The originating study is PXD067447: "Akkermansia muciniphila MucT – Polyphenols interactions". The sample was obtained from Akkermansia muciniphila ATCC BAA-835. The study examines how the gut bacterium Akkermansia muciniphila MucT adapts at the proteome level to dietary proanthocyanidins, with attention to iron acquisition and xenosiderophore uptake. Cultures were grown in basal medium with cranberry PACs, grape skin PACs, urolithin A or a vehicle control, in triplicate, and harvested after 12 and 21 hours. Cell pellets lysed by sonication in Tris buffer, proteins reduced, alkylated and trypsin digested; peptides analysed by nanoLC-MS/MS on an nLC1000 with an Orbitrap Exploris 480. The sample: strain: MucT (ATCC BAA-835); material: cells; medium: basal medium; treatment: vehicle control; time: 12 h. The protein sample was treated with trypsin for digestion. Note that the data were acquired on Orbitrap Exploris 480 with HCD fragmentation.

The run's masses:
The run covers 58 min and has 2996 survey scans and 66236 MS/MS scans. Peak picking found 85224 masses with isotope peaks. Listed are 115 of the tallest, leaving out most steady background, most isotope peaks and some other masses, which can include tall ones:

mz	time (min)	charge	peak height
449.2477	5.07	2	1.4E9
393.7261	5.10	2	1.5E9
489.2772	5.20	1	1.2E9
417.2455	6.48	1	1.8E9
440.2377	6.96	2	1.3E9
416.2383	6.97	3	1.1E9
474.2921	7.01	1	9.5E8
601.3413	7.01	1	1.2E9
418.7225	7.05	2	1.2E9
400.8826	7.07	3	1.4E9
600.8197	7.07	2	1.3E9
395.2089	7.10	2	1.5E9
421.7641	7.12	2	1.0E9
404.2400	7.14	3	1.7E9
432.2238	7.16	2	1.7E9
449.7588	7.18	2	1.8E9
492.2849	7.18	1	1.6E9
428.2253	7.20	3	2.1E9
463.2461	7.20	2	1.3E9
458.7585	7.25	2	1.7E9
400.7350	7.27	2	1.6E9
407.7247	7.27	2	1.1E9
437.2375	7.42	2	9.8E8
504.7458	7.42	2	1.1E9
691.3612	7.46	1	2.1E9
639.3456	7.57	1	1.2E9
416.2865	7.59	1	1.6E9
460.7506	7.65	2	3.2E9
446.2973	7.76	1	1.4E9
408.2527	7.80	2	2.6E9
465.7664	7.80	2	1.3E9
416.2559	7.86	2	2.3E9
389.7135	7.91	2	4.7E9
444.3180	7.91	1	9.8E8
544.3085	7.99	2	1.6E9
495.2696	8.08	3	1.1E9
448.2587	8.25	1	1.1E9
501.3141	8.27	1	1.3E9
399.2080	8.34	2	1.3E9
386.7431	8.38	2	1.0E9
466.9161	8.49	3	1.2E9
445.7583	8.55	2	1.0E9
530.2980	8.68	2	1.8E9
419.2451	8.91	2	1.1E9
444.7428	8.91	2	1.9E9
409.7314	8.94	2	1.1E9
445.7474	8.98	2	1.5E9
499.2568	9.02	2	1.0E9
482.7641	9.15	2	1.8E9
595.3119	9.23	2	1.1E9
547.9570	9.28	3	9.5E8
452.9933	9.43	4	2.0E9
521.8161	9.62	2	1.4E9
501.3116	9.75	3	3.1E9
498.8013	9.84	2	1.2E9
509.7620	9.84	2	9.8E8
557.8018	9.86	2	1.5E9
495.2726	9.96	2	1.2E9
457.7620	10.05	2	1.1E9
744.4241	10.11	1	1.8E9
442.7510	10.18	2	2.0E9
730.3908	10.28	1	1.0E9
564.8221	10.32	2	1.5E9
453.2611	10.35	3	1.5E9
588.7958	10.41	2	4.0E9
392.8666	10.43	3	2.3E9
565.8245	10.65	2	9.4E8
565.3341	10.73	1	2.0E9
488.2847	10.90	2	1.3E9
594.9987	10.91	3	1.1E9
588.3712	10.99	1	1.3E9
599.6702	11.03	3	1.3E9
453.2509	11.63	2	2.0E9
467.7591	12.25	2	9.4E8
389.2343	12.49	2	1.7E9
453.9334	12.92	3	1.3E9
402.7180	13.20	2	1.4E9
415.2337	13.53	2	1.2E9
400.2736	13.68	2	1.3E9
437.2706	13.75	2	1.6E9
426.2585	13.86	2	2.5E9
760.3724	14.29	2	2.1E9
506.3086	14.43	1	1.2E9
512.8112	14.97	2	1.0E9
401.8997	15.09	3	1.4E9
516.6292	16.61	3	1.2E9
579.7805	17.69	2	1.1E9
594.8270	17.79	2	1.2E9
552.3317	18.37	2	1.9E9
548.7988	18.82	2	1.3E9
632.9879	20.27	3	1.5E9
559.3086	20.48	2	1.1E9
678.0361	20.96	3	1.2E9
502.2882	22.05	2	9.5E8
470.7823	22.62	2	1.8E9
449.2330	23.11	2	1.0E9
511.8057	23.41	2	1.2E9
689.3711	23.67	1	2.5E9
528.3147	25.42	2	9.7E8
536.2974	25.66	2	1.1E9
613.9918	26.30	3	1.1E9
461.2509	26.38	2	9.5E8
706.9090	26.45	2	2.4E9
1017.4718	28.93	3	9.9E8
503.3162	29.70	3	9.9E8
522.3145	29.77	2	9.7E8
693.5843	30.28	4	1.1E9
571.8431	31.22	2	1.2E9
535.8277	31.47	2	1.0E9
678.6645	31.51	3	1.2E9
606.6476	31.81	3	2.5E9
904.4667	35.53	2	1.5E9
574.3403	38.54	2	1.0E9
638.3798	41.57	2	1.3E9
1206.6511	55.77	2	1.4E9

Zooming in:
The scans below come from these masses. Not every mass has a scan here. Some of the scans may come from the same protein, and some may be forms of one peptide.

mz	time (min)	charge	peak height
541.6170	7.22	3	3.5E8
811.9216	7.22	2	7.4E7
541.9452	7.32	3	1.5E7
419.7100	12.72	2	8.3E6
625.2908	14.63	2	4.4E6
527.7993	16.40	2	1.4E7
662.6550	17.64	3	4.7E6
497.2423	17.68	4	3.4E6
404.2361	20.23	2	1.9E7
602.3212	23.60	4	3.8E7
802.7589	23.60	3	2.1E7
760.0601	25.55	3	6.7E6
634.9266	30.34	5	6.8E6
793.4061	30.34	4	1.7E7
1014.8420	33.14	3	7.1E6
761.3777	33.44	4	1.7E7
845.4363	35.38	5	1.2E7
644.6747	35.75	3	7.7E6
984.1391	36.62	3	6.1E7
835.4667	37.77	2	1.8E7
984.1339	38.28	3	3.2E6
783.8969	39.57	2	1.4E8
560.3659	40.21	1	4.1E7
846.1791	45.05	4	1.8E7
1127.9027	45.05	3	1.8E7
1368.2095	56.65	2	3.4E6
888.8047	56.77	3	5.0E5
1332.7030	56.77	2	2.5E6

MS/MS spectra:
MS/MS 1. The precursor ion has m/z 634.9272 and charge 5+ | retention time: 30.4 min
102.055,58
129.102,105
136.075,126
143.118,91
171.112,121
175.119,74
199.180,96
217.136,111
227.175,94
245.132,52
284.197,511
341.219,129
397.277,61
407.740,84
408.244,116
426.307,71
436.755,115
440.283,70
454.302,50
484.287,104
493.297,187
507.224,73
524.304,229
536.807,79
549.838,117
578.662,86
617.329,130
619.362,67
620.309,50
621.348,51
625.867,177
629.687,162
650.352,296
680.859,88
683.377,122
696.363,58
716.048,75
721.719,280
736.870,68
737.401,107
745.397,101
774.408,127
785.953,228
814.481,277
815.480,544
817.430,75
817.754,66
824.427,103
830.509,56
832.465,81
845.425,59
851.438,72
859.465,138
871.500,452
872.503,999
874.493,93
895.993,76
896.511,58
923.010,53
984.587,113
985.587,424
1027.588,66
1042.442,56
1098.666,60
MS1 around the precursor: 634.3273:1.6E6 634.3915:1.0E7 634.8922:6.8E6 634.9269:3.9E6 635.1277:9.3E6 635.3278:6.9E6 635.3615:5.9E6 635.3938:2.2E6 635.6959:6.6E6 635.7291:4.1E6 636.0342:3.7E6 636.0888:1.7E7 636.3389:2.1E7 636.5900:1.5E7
Top candidate: MIDFLTESADVVARGQGGNNAGHTVIANGKK, probability 90%
From: Adenylosuccinate synthetase (purA, B2UPQ6)
Marked peaks:
mz,ion
830.509,y8
484.287,y9++
617.329,y19+++
650.352,y20+++
683.377,y21+++
721.719,y22+++
745.397,y23+++
774.408,y24+++
245.132,b2
507.224,b4
620.309,b5
129.102,y1-H2O
217.136,a2
102.055,imm. E
Looks chimeric with: GIILGPVQTTIR [z=2] - b2 171.112, y1 175.119, b3 284.197, b5 454.302, y7 814.481, y8 871.500, y9 984.587

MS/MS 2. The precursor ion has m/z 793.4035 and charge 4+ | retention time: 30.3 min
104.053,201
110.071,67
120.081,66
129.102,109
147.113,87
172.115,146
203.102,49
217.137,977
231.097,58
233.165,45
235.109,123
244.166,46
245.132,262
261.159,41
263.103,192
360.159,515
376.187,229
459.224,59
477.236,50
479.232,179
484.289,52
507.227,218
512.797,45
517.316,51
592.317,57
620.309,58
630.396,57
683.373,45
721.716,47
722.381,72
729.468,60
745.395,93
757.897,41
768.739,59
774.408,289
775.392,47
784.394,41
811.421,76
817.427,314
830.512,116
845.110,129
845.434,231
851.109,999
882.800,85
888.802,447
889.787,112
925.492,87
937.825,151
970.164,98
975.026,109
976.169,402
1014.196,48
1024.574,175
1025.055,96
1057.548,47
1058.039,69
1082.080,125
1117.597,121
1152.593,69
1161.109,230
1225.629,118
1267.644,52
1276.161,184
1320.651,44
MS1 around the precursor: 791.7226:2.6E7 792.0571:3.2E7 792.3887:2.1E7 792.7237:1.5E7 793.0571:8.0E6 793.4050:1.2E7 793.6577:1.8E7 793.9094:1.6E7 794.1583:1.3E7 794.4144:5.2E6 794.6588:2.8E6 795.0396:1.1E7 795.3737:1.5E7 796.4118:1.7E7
The same neutral mass as scan 1, at another charge and at about the same time. Shared peaks include that scan's b4, b5, y8, y9++, y21+++, y22+++, y23+++ and y24+++.
Top candidate: MIDFLTESADVVARGQGGNNAGHTVIANGKK, probability 99%
From: Adenylosuccinate synthetase (purA, B2UPQ6)
Marked peaks:
mz,ion
147.113,y1
517.316,y5
630.396,y6
729.468,y7
830.512,y8
484.289,y9++
1024.574,y10
512.797,y10++
925.492,y19++
975.026,y20++
683.373,y21+++
1082.080,y22++
721.716,y22+++
1117.597,y23++
745.395,y23+++
1161.109,y24++
774.408,y24+++
1225.629,y25++
817.427,y25+++
1276.161,y26++
851.109,y26+++
888.802,y27+++
937.825,y28+++
976.169,y29+++
245.132,b2
360.159,b3
507.227,b4
620.309,b5
129.102,y1-H2O
1152.593,y24-NH3++
1267.644,y26-NH3++
217.137,a2
479.232,a4
592.317,a5
203.102,TE-CO internal
231.097,TE internal
233.165,FL-CO internal
235.109,DF-CO internal
261.159,FL internal
263.103,DF internal
376.187,IDF internal
477.236,DFLT internal
104.053,imm. M
110.071,imm. H
120.081,imm. F

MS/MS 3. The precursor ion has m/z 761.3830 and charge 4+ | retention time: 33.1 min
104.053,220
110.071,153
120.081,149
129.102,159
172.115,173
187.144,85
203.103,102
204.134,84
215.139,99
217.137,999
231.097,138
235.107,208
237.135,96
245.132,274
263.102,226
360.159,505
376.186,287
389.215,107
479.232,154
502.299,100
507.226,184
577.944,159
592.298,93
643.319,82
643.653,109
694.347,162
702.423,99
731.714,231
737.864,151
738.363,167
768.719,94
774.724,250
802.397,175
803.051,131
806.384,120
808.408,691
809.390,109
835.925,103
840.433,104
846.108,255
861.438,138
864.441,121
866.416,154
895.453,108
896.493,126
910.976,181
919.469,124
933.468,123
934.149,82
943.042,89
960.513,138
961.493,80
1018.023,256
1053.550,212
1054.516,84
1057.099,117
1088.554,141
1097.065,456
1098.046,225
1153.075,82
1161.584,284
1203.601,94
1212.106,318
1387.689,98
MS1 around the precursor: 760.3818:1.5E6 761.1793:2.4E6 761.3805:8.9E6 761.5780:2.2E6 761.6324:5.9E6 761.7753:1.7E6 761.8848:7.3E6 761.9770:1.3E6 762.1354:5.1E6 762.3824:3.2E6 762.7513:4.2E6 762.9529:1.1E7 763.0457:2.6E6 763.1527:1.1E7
Against scan 2, this peptide measures about 128.08 Da lighter. The peaks in common include scan 2's b2, b3 and b4. Shifted by that mass, divided by the ion's charge: that scan's y8 to 702.423 (y7 here), y10 to 896.493 (y9 here), y19++ to 861.438 (y18++ here), y20++ to 910.976 (y19++ here), y22++ to 1018.023 (y21++ here).
Top candidate: MIDFLTESADVVARGQGGNNAGHTVIANGK, probability 99%
From: Adenylosuccinate synthetase (purA, B2UPQ6)
Marked peaks:
mz,ion
204.134,y2
389.215,y4
502.299,y5
702.423,y7
896.493,y9
861.438,y18++
910.976,y19++
960.513,y20++
1018.023,y21++
1053.550,y22++
1097.065,y23++
731.714,y23+++
1161.584,y24++
774.724,y24+++
1212.106,y25++
808.408,y25+++
846.108,y26+++
933.468,y28+++
245.132,b2
360.159,b3
507.226,b4
129.102,y1-H2O
1088.554,y23-NH3++
1153.075,y24-NH3++
1203.601,y25-NH3++
217.137,a2
479.232,a4
187.144,LT-CO internal
203.103,TE-CO internal
215.139,LT internal
231.097,TE internal
235.107,DF-CO internal
263.102,DF internal
376.186,IDF internal
104.053,imm. M
110.071,imm. H
120.081,imm. F

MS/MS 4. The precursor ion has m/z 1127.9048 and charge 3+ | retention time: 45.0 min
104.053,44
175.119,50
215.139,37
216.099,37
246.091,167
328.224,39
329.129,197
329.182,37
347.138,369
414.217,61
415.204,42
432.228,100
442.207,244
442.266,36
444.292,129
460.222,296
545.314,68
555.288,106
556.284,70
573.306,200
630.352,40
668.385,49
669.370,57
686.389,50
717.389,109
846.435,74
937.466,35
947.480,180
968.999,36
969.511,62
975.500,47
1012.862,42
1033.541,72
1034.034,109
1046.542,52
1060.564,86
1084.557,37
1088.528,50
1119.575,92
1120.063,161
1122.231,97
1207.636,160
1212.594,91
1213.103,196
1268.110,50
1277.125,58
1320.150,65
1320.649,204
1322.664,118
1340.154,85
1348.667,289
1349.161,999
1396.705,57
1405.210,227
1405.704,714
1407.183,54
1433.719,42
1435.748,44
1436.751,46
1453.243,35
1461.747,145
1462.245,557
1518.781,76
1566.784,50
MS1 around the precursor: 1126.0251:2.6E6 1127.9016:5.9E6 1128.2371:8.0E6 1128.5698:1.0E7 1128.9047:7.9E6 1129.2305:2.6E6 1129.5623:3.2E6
Top candidate: MNTIIIGSQWGDEGKGKMIDFLTESADVVAR, probability 99%
From: Adenylosuccinate synthetase (purA, B2UPQ6)
Marked peaks:
mz,ion
175.119,y1
444.292,y4
630.352,y6
717.389,y7
846.435,y8
947.480,y9
1060.564,y10
1207.636,y11
1322.664,y12
1435.748,y13
1566.784,y14
968.999,y18++
1033.541,y19++
1119.575,y21++
1212.594,y22++
1320.150,y24++
1348.667,y25++
1405.210,y26++
1461.747,y27++
246.091,b2
347.138,b3
460.222,b4
573.306,b5
686.389,b6
415.204,y8-NH3++
1268.110,y23-NH3++
1340.154,y25-NH3++
1396.705,y26-NH3++
1453.243,y27-NH3++
329.129,b3-H2O
442.207,b4-H2O
555.288,b5-H2O
556.284,b5-NH3
668.385,b6-H2O
669.370,b6-NH3
432.228,a4
545.314,a5
1122.231,parent-NH3+++
215.139,TI internal
216.099,NT internal
328.224,TII internal
329.182,NTI internal
442.266,NTII internal
104.053,imm. M
1034.034,y19++ isotope
1213.103,y22++ isotope
1405.704,y26++ isotope
1436.751,y13 isotope

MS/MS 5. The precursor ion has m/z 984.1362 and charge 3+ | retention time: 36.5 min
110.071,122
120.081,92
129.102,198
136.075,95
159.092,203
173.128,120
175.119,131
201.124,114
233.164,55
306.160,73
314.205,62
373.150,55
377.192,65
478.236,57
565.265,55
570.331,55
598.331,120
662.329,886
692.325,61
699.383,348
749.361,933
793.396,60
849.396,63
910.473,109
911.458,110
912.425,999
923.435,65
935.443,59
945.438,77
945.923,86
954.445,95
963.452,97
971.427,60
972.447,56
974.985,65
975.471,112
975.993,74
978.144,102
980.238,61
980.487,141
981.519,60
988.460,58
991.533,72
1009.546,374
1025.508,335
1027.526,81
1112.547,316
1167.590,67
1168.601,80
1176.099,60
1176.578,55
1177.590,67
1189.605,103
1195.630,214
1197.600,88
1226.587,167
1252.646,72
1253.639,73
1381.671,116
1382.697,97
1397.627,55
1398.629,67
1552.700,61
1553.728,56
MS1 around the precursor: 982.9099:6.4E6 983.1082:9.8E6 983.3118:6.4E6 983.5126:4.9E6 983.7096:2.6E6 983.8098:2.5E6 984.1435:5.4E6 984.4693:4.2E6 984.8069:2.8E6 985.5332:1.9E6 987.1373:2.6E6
Top candidate: SLLFHTPNVWGEGN[Deamidated]GNNSLYSPSTAMR, probability 70% / SLLFHTPNVWGEGNGN[Deamidated]NSLYSPSTAMR, probability 20%
These differ only in where the modification sits.
From: Sulfatase (Amuc_1755, B2UML7)
Marked peaks for the first candidate:
mz,ion
175.119,y1
306.160,y2
377.192,y3
478.236,y4
565.265,y5
662.329,y6
749.361,y7
912.425,y8
1025.508,y9
1112.547,y10
1226.587,y11
1397.627,y13
971.427,y18++
201.124,b2
314.205,b3
598.331,b5
699.383,b6
910.473,b8
1009.546,b9
1195.630,b10
1252.646,b11
1381.671,b12
1553.728,b14
963.452,b18++
1552.700,y15-NH3
991.533,b9-H2O
954.445,b18-H2O++
173.128,a2
978.144,parent-H2O+++
373.150,WGE internal
110.071,imm. H
120.081,imm. F
136.075,imm. Y
159.092,imm. W
1253.639,b11 isotope
1398.629,y13 isotope

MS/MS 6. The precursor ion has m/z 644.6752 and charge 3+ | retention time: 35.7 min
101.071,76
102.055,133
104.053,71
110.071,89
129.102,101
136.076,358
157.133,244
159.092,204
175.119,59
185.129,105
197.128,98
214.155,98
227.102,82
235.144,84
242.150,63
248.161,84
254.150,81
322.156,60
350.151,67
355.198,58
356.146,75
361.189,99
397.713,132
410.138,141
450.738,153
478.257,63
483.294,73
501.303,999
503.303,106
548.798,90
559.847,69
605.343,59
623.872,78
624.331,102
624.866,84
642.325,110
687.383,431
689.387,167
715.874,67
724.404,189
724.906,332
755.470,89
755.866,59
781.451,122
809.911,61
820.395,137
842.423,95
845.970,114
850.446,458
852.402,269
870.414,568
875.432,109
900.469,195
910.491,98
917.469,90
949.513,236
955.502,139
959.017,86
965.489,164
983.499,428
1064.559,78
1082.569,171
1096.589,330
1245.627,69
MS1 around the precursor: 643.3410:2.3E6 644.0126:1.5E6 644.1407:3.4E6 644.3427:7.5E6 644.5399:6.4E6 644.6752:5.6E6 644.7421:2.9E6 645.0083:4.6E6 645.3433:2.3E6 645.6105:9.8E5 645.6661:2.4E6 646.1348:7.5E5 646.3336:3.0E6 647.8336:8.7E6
Top candidate: EGGIREPMIVYWPGVTK, probability 90%
From: Sulfatase (Amuc_1755, B2UML7)
Marked peaks:
mz,ion
248.161,y2
501.303,y5
687.383,y6
850.446,y7
949.513,y8
642.325,b6
870.414,b8
983.499,b9
1082.569,b10
1245.627,b11
129.102,y1-H2O
483.294,y5-H2O
242.150,y5-H2O++
361.189,b7-H2O++
852.402,b8-H2O
965.489,b9-H2O
1064.559,b10-H2O
102.055,a1
842.423,a8
955.502,a9
227.102,EP internal
254.150,PGV internal
322.156,YW-CO internal
350.151,YW internal
355.198,PGVT internal
104.053,imm. M
136.076,imm. Y
159.092,imm. W

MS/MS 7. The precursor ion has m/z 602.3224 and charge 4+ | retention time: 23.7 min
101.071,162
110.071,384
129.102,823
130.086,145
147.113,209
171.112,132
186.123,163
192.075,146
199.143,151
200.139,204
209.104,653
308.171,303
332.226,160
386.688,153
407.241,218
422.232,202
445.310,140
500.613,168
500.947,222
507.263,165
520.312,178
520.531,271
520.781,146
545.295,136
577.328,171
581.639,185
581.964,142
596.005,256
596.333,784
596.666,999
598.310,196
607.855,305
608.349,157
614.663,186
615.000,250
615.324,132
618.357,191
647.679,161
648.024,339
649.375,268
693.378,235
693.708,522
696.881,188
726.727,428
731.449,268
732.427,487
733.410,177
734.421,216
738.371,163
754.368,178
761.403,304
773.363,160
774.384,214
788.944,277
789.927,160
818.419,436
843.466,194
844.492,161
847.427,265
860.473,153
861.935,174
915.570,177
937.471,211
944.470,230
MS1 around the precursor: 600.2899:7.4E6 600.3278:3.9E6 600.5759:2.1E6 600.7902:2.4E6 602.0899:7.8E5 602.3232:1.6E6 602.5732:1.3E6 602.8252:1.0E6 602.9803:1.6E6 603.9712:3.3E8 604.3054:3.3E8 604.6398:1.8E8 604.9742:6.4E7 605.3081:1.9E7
Top candidate: AHVVLPFHKEMDAAQESALGKK, probability 90%
From: Adenylosuccinate synthetase (purA, B2UPQ6)
Marked peaks:
mz,ion
147.113,y1
332.226,y3
445.310,y4
732.427,y7
860.473,y8
209.104,b2
308.171,b3
407.241,b4
738.371,b13++
129.102,y1-H2O
130.086,y1-NH3
843.466,y8-NH3
422.232,y8-NH3++
101.071,imm. Q
110.071,imm. H

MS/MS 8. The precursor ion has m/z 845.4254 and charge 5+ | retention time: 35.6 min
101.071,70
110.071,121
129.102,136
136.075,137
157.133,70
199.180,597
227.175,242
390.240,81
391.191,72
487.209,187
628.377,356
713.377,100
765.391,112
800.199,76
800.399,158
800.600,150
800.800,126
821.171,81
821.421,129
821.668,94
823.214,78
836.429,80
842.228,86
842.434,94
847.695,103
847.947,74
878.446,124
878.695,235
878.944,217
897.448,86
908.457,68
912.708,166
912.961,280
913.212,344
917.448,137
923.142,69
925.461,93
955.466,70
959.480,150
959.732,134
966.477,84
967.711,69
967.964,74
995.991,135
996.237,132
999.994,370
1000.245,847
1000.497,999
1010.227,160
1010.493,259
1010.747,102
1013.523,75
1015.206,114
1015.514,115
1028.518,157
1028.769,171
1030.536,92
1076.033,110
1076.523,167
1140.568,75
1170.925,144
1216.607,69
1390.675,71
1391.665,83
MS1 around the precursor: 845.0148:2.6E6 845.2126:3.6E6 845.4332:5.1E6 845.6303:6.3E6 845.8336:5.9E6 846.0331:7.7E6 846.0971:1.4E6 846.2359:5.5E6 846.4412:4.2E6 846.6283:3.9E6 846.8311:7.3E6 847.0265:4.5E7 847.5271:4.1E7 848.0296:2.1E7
Top candidate: LIYWHPDQKFELFNLKEDISEEHNLAEQQPERVK, probability 90%
From: Sulfatase (Amuc_1755, B2UML7)
Marked peaks:
mz,ion
628.377,y5
897.448,y15++
1076.033,y18++
1170.925,y29+++
1216.607,y30+++
800.199,y32^5
227.175,b2
390.240,b3
713.377,b5
925.461,b7
129.102,y1-H2O
199.180,a2
487.209,YWH internal
101.071,imm. Q
110.071,imm. H
136.075,imm. Y
800.399,y32^5 isotope
800.600,y32^5 2nd isotope
800.800,y32^5 3rd isotope

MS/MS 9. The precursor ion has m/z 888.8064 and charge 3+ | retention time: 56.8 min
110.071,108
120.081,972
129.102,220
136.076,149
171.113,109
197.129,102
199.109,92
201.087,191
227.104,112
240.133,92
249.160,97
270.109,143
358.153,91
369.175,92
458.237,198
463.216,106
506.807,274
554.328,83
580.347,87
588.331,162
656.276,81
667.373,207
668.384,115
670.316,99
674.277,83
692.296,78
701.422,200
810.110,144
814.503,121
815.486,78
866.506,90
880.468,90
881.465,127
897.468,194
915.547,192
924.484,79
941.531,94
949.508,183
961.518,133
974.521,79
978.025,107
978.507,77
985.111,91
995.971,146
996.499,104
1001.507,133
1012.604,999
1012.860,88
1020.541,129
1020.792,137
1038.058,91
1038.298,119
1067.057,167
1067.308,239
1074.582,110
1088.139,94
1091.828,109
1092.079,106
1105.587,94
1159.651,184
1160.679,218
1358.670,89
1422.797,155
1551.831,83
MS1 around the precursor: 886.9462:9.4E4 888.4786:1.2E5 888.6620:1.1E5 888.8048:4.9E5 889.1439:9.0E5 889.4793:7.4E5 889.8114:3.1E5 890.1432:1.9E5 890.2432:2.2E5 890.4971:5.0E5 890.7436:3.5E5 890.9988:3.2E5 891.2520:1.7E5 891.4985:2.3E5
Top candidate: AESVCTTPVIIEDFFPTILEIAGAK, probability 90%
From: Sulfatase (Amuc_1755, B2UML7)
Marked peaks:
mz,ion
588.331,y6
701.422,y7
814.503,y8
915.547,y9
1012.604,y10
506.807,y10++
1159.651,y11
580.347,y11++
201.087,b2
692.296,b7
1001.507,b10
1358.670,b13
129.102,y1-H2O
880.468,y16-NH3++
270.109,b3-H2O
369.175,b4-H2O
674.277,b7-H2O
171.113,TP-CO internal
197.129,PV internal
199.109,TP internal
120.081,imm. F

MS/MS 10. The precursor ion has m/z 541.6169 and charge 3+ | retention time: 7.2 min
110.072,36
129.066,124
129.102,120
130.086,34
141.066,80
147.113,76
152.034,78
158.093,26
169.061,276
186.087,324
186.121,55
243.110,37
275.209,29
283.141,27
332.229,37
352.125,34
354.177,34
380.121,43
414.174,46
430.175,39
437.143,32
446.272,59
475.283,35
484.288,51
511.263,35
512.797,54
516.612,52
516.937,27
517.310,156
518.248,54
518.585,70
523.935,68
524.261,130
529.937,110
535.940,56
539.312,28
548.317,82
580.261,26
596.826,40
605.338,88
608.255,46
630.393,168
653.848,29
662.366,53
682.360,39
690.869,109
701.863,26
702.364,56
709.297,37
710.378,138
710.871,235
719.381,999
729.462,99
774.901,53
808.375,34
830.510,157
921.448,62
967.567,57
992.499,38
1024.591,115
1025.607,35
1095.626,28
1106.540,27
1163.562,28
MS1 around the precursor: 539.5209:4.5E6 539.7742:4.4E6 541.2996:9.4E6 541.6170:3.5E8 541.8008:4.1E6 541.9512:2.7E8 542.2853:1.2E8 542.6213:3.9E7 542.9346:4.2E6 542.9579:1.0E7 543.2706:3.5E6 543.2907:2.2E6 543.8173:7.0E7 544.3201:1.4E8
Against scan 2, this peptide measures about 1547.76 Da lighter. Recurring here: scan 2's y1, y5, y6, y7, y8, y9++, y10 and y10++.
Top candidate: GQGGNNAGHTVIANGKK, probability 99%
From: Adenylosuccinate synthetase (purA, B2UPQ6)
Marked peaks:
mz,ion
147.113,y1
275.209,y2
332.229,y3
446.272,y4
517.310,y5
630.393,y6
729.462,y7
830.510,y8
967.567,y9
484.288,y9++
1024.591,y10
512.797,y10++
1095.626,y11
548.317,y11++
605.338,y12++
662.366,y13++
690.869,y14++
719.381,y15++
186.087,b2
243.110,b3
414.174,b5
1106.540,b12
129.102,y1-H2O
130.086,y1-NH3
475.283,y9-H2O++
539.312,y11-H2O++
596.826,y12-NH3++
653.848,y13-NH3++
682.360,y14-NH3++
710.378,y15-H2O++
710.871,y15-NH3++
774.901,y16-NH3++
169.061,b2-NH3
158.093,a2
535.940,parent-NH3+++
129.066,AG internal
110.072,imm. H

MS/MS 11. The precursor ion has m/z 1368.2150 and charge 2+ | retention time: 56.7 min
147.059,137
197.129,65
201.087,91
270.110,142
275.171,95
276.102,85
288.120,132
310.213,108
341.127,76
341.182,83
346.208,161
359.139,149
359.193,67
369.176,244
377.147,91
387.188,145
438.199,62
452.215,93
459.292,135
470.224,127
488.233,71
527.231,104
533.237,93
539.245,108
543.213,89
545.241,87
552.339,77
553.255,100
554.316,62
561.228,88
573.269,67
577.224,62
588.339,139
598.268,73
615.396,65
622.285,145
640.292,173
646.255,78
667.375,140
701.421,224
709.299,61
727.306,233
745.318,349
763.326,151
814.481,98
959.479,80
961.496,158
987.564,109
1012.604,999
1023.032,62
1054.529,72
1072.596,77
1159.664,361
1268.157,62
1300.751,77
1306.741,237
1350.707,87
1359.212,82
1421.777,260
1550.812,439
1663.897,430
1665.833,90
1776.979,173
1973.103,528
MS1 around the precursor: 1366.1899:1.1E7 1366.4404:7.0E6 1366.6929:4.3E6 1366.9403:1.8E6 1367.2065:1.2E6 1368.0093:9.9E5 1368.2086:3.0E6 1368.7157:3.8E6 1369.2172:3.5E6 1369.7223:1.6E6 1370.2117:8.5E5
Against scan 9, the neutral mass is about 71.02 Da heavier. The peaks in common include scan 9's b2, y6, y7, y10 and y11. Moved by the same mass: scan 9's b7 to 763.326.
Top candidate: AESVC[Propionamide]TTPVIIEDFFPTILEIAGAK, probability 90%
From: Sulfatase (Amuc_1755, B2UML7)
Marked peaks:
mz,ion
275.171,y3
346.208,y4
459.292,y5
588.339,y6
701.421,y7
1012.604,y10
1159.664,y11
1306.741,y12
1421.777,y13
1550.812,y14
1663.897,y15
1776.979,y16
1973.103,y18
201.087,b2
288.120,b3
387.188,b4
561.228,b5
763.326,b7
270.110,b3-H2O
369.176,b4-H2O
745.318,b7-H2O
1054.529,b10-H2O
359.193,a4
533.237,a5
1359.212,parent-H2O++
197.129,PV internal
276.102,C[Propionamide]T internal
310.213,PVI internal
359.139,C[Propionamide]TT-H2O internal
377.147,C[Propionamide]TT internal
552.339,PVIIE internal
554.316,PTILE internal

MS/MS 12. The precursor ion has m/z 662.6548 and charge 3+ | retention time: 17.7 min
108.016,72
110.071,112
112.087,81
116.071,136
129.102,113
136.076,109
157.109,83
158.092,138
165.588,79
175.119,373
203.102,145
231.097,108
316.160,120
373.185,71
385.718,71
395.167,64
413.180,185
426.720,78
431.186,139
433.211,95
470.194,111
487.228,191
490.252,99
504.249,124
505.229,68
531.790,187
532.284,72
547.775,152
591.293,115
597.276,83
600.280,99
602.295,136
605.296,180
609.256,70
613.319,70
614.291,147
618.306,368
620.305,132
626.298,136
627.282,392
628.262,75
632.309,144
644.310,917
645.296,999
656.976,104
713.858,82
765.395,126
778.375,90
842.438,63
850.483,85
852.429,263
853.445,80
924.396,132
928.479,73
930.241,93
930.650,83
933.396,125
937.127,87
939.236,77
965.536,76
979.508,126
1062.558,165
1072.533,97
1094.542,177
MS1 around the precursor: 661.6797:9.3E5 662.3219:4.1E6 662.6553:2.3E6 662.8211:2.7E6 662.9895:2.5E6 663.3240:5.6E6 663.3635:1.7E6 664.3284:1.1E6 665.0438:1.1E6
Top candidate: MGNKESNYPLSFGKGSNR, probability 99%
From: Sulfatase (Amuc_1755, B2UML7)
Marked peaks:
mz,ion
175.119,y1
433.211,y4
765.395,y7
852.429,y8
426.720,y8++
1062.558,y10
531.790,y10++
613.319,y11++
713.858,y13++
778.375,y14++
842.438,y15++
924.396,b8
157.109,y1-H2O
158.092,y1-NH3
656.976,parent-NH3+++
112.087,imm. R-NH3
136.076,imm. Y

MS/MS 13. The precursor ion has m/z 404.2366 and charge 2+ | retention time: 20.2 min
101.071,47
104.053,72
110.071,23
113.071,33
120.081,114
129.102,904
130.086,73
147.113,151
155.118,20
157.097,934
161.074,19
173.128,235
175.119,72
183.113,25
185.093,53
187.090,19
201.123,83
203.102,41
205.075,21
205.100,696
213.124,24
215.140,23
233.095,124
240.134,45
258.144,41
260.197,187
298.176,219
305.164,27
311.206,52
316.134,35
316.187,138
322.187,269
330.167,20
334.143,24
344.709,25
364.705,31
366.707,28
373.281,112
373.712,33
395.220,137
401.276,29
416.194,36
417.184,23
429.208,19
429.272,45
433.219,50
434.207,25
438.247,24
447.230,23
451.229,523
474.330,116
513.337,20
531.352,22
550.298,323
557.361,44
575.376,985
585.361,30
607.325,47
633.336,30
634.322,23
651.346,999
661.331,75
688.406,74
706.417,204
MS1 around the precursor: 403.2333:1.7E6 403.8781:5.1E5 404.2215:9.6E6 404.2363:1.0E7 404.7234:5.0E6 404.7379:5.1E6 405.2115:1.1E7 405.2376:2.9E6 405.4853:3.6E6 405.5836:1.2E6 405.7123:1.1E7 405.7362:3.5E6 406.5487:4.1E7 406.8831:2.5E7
Top candidate: TMTTLLK, probability 99%
From: Sulfatase (Amuc_1755, B2UML7)
Marked peaks:
mz,ion
147.113,y1
260.197,y2
373.281,y3
474.330,y4
575.376,y5
706.417,y6
233.095,b2
334.143,b3
129.102,y1-H2O
130.086,y1-NH3
557.361,y5-H2O
688.406,y6-H2O
344.709,y6-H2O++
316.134,b3-H2O
417.184,b4-H2O
205.100,a2
298.176,TTL-H2O internal
316.187,TTL internal
429.272,TTLL internal
447.230,MTTL internal
104.053,imm. M
Looks chimeric with: GVTVEFR [z=2] - b2 157.097, y1 175.119, b3 258.144, y2 322.187, y3 451.229, y4 550.298, y5 651.346

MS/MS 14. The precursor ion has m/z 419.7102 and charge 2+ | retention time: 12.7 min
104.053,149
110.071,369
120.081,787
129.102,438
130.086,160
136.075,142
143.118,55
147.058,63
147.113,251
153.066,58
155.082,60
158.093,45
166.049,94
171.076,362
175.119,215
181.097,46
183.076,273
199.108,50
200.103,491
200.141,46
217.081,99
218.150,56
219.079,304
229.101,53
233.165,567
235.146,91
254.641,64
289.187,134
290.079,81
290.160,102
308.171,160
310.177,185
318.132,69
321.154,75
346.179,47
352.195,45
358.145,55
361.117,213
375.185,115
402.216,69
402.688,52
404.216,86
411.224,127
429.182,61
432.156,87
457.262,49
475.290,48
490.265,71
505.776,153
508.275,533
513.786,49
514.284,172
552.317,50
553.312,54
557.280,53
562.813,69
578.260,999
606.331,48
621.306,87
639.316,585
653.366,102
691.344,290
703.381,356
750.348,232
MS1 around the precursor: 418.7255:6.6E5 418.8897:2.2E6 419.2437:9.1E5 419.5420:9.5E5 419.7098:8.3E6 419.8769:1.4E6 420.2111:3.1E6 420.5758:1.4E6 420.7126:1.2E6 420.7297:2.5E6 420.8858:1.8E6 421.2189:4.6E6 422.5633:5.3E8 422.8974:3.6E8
Top candidate: AQMPTYK, probability 99%
From: Sulfatase (Amuc_1755, B2UML7)
Marked peaks:
mz,ion
147.113,y1
310.177,y2
411.224,y3
508.275,y4
254.641,y4++
639.316,y5
200.103,b2
129.102,y1-H2O
130.086,y1-NH3
490.265,y4-H2O
621.306,y5-H2O
750.348,y6-NH3
375.185,y6-H2O++
183.076,b2-NH3
104.053,imm. M
136.075,imm. Y

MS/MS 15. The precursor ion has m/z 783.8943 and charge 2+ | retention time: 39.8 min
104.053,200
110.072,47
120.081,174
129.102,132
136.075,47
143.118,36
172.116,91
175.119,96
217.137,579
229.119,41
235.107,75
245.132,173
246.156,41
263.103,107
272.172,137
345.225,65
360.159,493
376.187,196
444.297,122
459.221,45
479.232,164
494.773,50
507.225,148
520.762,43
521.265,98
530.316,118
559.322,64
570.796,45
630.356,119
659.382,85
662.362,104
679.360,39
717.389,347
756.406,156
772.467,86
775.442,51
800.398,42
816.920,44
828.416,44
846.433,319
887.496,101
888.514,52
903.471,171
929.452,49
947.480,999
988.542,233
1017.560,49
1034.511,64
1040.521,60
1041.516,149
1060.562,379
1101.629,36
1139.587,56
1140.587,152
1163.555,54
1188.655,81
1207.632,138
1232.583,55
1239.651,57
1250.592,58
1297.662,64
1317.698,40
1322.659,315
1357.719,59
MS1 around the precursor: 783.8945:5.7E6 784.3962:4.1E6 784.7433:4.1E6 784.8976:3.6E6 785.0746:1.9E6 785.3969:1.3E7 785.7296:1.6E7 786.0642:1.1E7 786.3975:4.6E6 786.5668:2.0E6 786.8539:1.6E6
Relative to scan 3, the neutral mass is about 1475.73 Da lighter. The peaks in common include that scan's b2, b3 and b4.
Top candidate: MIDFLTESADVVAR, probability 99%
From: Adenylosuccinate synthetase (purA, B2UPQ6)
Marked peaks:
mz,ion
175.119,y1
246.156,y2
345.225,y3
444.297,y4
559.322,y5
630.356,y6
717.389,y7
846.433,y8
947.480,y9
1060.562,y10
1207.632,y11
1322.659,y12
245.132,b2
360.159,b3
507.225,b4
828.416,y8-H2O
217.137,a2
479.232,a4
229.119,ID internal
235.107,DF-CO internal
263.103,DF internal
376.187,IDF internal
104.053,imm. M
120.081,imm. F
Looks chimeric with: RLPYPEFMESITDLEKVQR [z=3] - y5 659.382, b6 756.406, y6 772.467, y7 887.496, b7 903.471, y8 988.542, b8 1034.511, y9 1101.629, b9 1163.555, y10 1188.655, b10 1250.592, y11 1317.698

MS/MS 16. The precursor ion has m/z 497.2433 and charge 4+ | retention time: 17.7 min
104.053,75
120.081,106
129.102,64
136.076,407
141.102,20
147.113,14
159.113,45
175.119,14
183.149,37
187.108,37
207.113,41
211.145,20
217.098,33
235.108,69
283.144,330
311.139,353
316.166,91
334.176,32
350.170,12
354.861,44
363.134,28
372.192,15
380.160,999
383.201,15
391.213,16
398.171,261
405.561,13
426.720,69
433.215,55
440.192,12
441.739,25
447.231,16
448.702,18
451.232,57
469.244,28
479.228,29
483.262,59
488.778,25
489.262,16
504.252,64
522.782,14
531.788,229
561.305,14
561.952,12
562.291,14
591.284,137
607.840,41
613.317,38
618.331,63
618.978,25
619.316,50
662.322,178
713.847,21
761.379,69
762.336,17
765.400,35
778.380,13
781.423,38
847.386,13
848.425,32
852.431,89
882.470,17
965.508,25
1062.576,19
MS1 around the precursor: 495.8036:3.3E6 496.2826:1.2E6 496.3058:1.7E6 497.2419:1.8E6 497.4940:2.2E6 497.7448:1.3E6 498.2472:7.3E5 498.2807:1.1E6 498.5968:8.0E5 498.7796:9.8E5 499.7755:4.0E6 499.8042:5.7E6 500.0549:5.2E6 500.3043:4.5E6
The same neutral mass as scan 12, at another charge and at about the same time. The peaks in common include scan 12's y7, y8, y8++, y10, y10++, y11++, y13++ and y14++.
Top candidate: MGNKESNYPLSFGKGSNR, probability 99%
From: Sulfatase (Amuc_1755, B2UML7)
Marked peaks:
mz,ion
175.119,y1
433.215,y4
561.305,y5
618.331,y6
765.400,y7
383.201,y7++
852.431,y8
426.720,y8++
965.508,y9
483.262,y9++
1062.576,y10
531.788,y10++
354.861,y10+++
613.317,y11++
447.231,y12+++
713.847,y13++
778.380,y14++
561.952,y15+++
618.978,y17+++
522.782,y10-H2O++
104.053,imm. M
120.081,imm. F
136.076,imm. Y
562.291,y15+++ isotope
619.316,y17+++ isotope

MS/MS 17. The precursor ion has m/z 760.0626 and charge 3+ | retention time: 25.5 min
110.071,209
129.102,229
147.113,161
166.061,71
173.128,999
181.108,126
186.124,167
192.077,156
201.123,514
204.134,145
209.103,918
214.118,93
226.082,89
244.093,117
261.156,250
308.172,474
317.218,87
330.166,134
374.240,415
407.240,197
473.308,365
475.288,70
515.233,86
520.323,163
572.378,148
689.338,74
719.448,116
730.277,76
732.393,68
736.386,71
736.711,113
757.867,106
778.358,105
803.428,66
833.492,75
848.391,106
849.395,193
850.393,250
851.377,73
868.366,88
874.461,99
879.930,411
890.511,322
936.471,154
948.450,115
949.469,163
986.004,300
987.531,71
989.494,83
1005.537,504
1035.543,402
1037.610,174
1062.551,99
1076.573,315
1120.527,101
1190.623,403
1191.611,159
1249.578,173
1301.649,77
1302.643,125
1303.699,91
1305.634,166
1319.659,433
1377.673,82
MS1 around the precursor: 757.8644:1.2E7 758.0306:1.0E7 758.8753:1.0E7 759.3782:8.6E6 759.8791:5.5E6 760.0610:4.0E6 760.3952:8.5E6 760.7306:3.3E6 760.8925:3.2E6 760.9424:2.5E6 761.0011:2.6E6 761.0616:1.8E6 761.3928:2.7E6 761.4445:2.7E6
Relative to scan 7, the neutral mass is about 128.09 Da lighter. The peaks in common include that scan's b2, b3, b4 and y1. Shifted by that mass: scan 7's y3 to 204.134 (y2 here), y4 to 317.218 (y3 here), y8 to 732.393 (y7 here).
Top candidate: AHVVLPFHKEMDAAQESALGK, probability 99%
From: Adenylosuccinate synthetase (purA, B2UPQ6)
Marked peaks:
mz,ion
147.113,y1
204.134,y2
317.218,y3
475.288,y5
732.393,y7
803.428,y8
874.461,y9
989.494,y10
1120.527,y11
1249.578,y12
1377.673,y13
689.338,y13++
757.867,y14++
879.930,y16++
936.471,y17++
986.004,y18++
1035.543,y19++
736.386,y20+++
209.103,b2
308.172,b3
407.240,b4
520.323,b5
129.102,y1-H2O
186.124,y2-H2O
181.108,a2
110.071,imm. H

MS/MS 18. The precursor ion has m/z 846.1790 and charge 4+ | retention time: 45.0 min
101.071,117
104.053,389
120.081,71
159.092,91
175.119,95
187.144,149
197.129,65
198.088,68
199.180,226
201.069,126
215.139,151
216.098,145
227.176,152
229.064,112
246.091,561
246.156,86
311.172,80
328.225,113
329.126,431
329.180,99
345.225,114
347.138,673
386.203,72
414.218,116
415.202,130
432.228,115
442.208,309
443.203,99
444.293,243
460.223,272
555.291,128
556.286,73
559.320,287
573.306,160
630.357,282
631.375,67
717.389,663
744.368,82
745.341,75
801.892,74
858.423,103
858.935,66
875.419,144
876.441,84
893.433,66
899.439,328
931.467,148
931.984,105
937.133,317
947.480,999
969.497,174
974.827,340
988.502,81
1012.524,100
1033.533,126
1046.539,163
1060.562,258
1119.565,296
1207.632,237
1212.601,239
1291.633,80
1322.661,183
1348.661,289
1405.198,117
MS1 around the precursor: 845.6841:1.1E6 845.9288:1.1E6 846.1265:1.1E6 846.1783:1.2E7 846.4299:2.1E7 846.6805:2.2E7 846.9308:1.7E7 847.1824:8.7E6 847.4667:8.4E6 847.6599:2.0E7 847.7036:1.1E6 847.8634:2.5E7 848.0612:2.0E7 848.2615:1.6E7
Same neutral mass as scan 4, at another charge and at about the same time. Recurring here: that scan's y10, y11, y12, y19++, y21++, y22++, y25++ and y26++.
Top candidate: MNTIIIGSQWGDEGKGKMIDFLTESADVVAR, probability 99%
From: Adenylosuccinate synthetase (purA, B2UPQ6)
Marked peaks:
mz,ion
175.119,y1
246.156,y2
345.225,y3
444.293,y4
559.320,y5
630.357,y6
717.389,y7
947.480,y9
1060.562,y10
1207.632,y11
1322.661,y12
1033.533,y19++
1119.565,y21++
1212.601,y22++
1348.661,y25++
899.439,y25+++
1405.198,y26++
937.133,y26+++
974.827,y27+++
1012.524,y28+++
246.091,b2
347.138,b3
460.223,b4
573.306,b5
415.202,y8-NH3++
931.984,y17-NH3++
229.064,b2-NH3
329.126,b3-H2O
442.208,b4-H2O
555.291,b5-H2O
556.286,b5-NH3
432.228,a4
187.144,TI-CO internal
197.129,TI-H2O internal
198.088,NT-H2O internal
199.180,II-CO internal
215.139,TI internal
216.098,NT internal
227.176,II internal
311.172,NTI-H2O internal
328.225,TII internal
329.180,NTI internal
386.203,IGSQ internal
101.071,imm. Q
104.053,imm. M
120.081,imm. F
159.092,imm. W

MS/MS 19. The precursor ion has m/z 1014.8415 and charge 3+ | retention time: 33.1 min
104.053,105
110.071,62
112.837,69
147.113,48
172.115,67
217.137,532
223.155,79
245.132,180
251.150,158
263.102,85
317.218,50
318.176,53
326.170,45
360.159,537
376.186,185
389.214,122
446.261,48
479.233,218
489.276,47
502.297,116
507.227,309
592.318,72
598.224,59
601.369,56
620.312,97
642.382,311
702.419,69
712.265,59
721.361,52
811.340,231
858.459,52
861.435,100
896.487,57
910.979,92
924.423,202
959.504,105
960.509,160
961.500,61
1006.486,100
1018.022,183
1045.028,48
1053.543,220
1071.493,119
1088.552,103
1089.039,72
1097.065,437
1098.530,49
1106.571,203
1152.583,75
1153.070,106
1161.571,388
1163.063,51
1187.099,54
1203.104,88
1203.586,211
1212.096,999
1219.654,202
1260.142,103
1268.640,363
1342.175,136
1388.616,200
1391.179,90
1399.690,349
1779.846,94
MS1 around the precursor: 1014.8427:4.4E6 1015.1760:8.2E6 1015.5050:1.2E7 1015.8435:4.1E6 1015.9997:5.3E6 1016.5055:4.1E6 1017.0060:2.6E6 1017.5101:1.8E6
Same neutral mass as scan 3, in a different charge state and at about the same time. Recurring here: that scan's y18++, y19++, y20++, y21++, y22++, y23++, y24++ and y25++.
Top candidate: MIDFLTESADVVARGQGGNNAGHTVIANGK, probability 99%
From: Adenylosuccinate synthetase (purA, B2UPQ6)
Marked peaks:
mz,ion
147.113,y1
318.176,y3
389.214,y4
502.297,y5
601.369,y6
702.419,y7
896.487,y9
861.435,y18++
910.979,y19++
960.509,y20++
1018.022,y21++
1053.543,y22++
1097.065,y23++
1161.571,y24++
1212.096,y25++
1268.640,y26++
1342.175,y27++
1399.690,y28++
245.132,b2
360.159,b3
507.227,b4
620.312,b5
721.361,b6
1045.028,y22-NH3++
1088.552,y23-NH3++
1152.583,y24-H2O++
1153.070,y24-NH3++
1203.104,y25-H2O++
1203.586,y25-NH3++
1260.142,y26-NH3++
1391.179,y28-NH3++
217.137,a2
479.233,a4
592.318,a5
263.102,DF internal
376.186,IDF internal
104.053,imm. M
110.071,imm. H
Looks chimeric with: HLDCENVIFTTDPVEAVK [z=2] - b2 251.150, y3 317.218, y4 446.261, b5 598.224, y6 642.382, b7 811.340, y8 858.459, b8 924.423, y9 959.504, b9 1071.493, y10 1106.571, y11 1219.654, b12 1388.616, y16 1779.846

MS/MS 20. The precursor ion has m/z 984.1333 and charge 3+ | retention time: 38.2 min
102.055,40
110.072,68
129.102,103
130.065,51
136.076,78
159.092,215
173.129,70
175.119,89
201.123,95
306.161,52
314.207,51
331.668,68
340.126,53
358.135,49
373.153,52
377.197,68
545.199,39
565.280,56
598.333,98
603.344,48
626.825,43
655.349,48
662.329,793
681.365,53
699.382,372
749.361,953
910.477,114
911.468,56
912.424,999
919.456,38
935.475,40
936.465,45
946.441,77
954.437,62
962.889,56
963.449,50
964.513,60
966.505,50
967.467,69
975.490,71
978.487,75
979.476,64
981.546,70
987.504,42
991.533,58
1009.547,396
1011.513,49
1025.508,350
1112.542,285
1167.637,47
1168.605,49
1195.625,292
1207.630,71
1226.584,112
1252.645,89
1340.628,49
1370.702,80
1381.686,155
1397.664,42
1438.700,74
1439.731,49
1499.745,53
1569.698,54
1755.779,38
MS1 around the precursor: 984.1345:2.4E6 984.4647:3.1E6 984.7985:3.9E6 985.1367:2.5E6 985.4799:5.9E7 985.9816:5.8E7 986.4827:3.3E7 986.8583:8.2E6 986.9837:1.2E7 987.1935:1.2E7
Top candidate: SLLFHTPNVWGEGN[Deamidated]GNNSLYSPSTAMR, probability 95%
From: Sulfatase (Amuc_1755, B2UML7)
Marked peaks:
mz,ion
175.119,y1
306.161,y2
377.197,y3
565.280,y5
662.329,y6
331.668,y6++
749.361,y7
912.424,y8
1025.508,y9
1112.542,y10
1226.584,y11
1340.628,y12
1569.698,y15
201.123,b2
314.207,b3
598.333,b5
699.382,b6
910.477,b8
1009.547,b9
1195.625,b10
1252.645,b11
626.825,b11++
1381.686,b12
1438.700,b13
963.449,b18++
991.533,b9-H2O
954.437,b18-H2O++
173.129,a2
981.546,a9
1167.637,a10
373.153,WGE internal
102.055,imm. E
110.072,imm. H
136.076,imm. Y
159.092,imm. W

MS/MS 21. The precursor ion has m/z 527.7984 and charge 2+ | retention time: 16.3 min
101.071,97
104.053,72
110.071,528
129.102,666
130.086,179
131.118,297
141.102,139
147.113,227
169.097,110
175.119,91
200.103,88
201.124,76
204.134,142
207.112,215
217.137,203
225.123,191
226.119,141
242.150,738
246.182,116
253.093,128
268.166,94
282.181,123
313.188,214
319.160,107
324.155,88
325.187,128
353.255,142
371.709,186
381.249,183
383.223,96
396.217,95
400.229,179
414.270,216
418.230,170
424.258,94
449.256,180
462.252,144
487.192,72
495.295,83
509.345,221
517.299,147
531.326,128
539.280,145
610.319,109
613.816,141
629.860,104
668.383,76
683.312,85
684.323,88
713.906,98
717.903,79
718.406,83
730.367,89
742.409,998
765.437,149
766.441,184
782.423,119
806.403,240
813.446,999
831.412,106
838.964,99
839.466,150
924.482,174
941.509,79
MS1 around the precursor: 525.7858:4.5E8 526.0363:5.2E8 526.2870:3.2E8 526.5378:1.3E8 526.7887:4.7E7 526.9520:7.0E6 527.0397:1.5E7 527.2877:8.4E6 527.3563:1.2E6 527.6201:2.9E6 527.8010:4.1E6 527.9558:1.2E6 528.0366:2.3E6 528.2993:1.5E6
Top candidate: IQAPQVVDGK, probability 99%
From: Sulfatase (Amuc_1755, B2UML7)
Marked peaks:
mz,ion
147.113,y1
204.134,y2
319.160,y3
418.230,y4
517.299,y5
742.409,y7
371.709,y7++
813.446,y8
941.509,y9
242.150,b2
313.188,b3
129.102,y1-H2O
130.086,y1-NH3
924.482,y9-NH3
462.252,y9-H2O++
225.123,b2-NH3
325.187,PQV internal
424.258,PQVV internal
539.280,PQVVD internal
101.071,imm. Q

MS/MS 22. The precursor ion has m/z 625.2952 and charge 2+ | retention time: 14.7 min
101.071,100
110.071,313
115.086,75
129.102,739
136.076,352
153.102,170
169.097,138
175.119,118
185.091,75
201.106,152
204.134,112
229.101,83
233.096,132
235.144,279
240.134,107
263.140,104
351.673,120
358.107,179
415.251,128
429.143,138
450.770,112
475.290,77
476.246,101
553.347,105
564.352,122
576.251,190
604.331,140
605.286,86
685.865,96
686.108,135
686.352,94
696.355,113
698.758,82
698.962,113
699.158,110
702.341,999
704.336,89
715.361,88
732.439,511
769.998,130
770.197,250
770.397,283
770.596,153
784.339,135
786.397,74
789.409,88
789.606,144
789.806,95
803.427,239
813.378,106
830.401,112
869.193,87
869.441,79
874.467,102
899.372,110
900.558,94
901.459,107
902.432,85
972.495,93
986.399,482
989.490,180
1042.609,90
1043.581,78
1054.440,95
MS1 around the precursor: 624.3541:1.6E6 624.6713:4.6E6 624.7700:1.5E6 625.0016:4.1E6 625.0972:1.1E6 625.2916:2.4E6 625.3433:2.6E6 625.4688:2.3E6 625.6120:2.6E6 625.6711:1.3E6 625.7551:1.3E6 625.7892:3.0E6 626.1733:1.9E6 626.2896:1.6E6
Against scan 17, the neutral mass is about 1028.59 Da lighter. Shared peaks include that scan's y2, y5, y8, y9 and y10.
Top candidate: EMDAAQESALGK, probability 90%
From: Adenylosuccinate synthetase (purA, B2UPQ6)
Marked peaks:
mz,ion
204.134,y2
475.290,y5
604.331,y6
803.427,y8
874.467,y9
989.490,y10
129.102,y1-H2O
715.361,y7-NH3
786.397,y8-NH3
358.107,b3-H2O
429.143,b4-H2O
233.096,a2
101.071,imm. Q
Looks chimeric with: KPQPIPAPAAAQPEETAR [z=3] - y1 175.119, y4 476.246, b5 564.352, y5 605.286, y6 702.341, b7 732.439, y7 830.401, b11 1042.609

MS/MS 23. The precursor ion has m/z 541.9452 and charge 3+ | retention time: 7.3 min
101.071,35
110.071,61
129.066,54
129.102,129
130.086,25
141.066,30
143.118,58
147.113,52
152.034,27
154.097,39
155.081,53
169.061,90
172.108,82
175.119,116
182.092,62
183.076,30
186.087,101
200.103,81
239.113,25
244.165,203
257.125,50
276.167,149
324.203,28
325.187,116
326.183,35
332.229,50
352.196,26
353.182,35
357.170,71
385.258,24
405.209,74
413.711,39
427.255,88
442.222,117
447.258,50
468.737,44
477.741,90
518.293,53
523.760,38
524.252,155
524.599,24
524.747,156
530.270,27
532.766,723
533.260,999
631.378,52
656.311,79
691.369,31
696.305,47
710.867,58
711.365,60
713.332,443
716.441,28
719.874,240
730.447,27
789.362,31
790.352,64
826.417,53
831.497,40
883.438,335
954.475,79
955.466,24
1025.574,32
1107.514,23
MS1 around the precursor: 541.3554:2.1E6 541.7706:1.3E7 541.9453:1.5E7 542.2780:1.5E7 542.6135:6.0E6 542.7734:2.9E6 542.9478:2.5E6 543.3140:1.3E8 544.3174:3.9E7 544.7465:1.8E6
Relative to scan 10, the neutral mass is about 0.98 Da heavier. Recurring here: scan 10's b2, y1 and y3. Moved by the same mass: scan 10's y4 to 447.258, y5 to 518.293, y6 to 631.378, y7 to 730.447, y8 to 831.497.
Top candidate: GQGGNNAGHTVIAN[Deamidated]GKK, probability 99%
From: Adenylosuccinate synthetase (purA, B2UPQ6)
Marked peaks:
mz,ion
147.113,y1
332.229,y3
447.258,y4
518.293,y5
631.378,y6
730.447,y7
831.497,y8
1025.574,y10
691.369,y14++
719.874,y15++
186.087,b2
129.102,y1-H2O
130.086,y1-NH3
710.867,y15-H2O++
711.365,y15-NH3++
169.061,b2-NH3
101.071,imm. Q
110.071,imm. H

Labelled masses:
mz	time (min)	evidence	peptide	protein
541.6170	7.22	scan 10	GQGGNNAGHTVIANGKK	purA
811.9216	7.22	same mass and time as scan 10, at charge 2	GQGGNNAGHTVIANGKK	purA
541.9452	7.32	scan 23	GQGGNNAGHTVIAN[Deamidated]GKK	purA
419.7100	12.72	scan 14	AQMPTYK	Sulfatase (B2UML7)
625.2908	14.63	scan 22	EMDAAQESALGK	purA
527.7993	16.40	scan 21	IQAPQVVDGK	Sulfatase (B2UML7)
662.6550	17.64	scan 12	MGNKESNYPLSFGKGSNR	Sulfatase (B2UML7)
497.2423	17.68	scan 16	MGNKESNYPLSFGKGSNR	Sulfatase (B2UML7)
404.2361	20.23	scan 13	TMTTLLK	Sulfatase (B2UML7)
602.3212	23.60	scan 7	AHVVLPFHKEMDAAQESALGKK	purA
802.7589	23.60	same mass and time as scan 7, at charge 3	AHVVLPFHKEMDAAQESALGKK	purA
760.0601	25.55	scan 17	AHVVLPFHKEMDAAQESALGK	purA
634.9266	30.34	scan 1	MIDFLTESADVVARGQGGNNAGHTVIANGKK	purA
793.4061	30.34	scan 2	MIDFLTESADVVARGQGGNNAGHTVIANGKK	purA
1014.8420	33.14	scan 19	MIDFLTESADVVARGQGGNNAGHTVIANGK	purA
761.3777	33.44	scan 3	MIDFLTESADVVARGQGGNNAGHTVIANGK	purA
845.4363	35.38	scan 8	LIYWHPDQKFELFNLKEDISEEHNLAEQQPERVK	Sulfatase (B2UML7)
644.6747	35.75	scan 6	EGGIREPMIVYWPGVTK	Sulfatase (B2UML7)
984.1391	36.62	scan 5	SLLFHTPNVWGEGN[Deamidated]GNNSLYSPSTAMR (site uncertain)	Sulfatase (B2UML7)
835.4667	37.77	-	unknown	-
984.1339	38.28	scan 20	SLLFHTPNVWGEGN[Deamidated]GNNSLYSPSTAMR	Sulfatase (B2UML7)
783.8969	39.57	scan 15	MIDFLTESADVVAR	purA
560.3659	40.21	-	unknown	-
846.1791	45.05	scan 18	MNTIIIGSQWGDEGKGKMIDFLTESADVVAR	purA
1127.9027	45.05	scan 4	MNTIIIGSQWGDEGKGKMIDFLTESADVVAR	purA
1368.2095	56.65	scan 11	AESVC[Propionamide]TTPVIIEDFFPTILEIAGAK	Sulfatase (B2UML7)
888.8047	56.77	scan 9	AESVCTTPVIIEDFFPTILEIAGAK	Sulfatase (B2UML7)
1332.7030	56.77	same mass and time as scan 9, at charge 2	AESVCTTPVIIEDFFPTILEIAGAK	Sulfatase (B2UML7)

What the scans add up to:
- Scans 1, 2, 3, 4, 7, 10, 15, 17, 18, 19, 22 and 23: 8 peptides of Adenylosuccinate synthetase (purA, B2UPQ6). These scans cover residues 1-48 and 103-124 of its 423 residues.
- Scans 5, 6, 8, 9, 11, 12, 13, 14, 16, 20 and 21: 8 peptides of Sulfatase (Amuc_1755, B2UML7). These scans cover residues 367-426, 428-437, 453-479, 485-518, 523-529 and 533-539 of its 562 residues.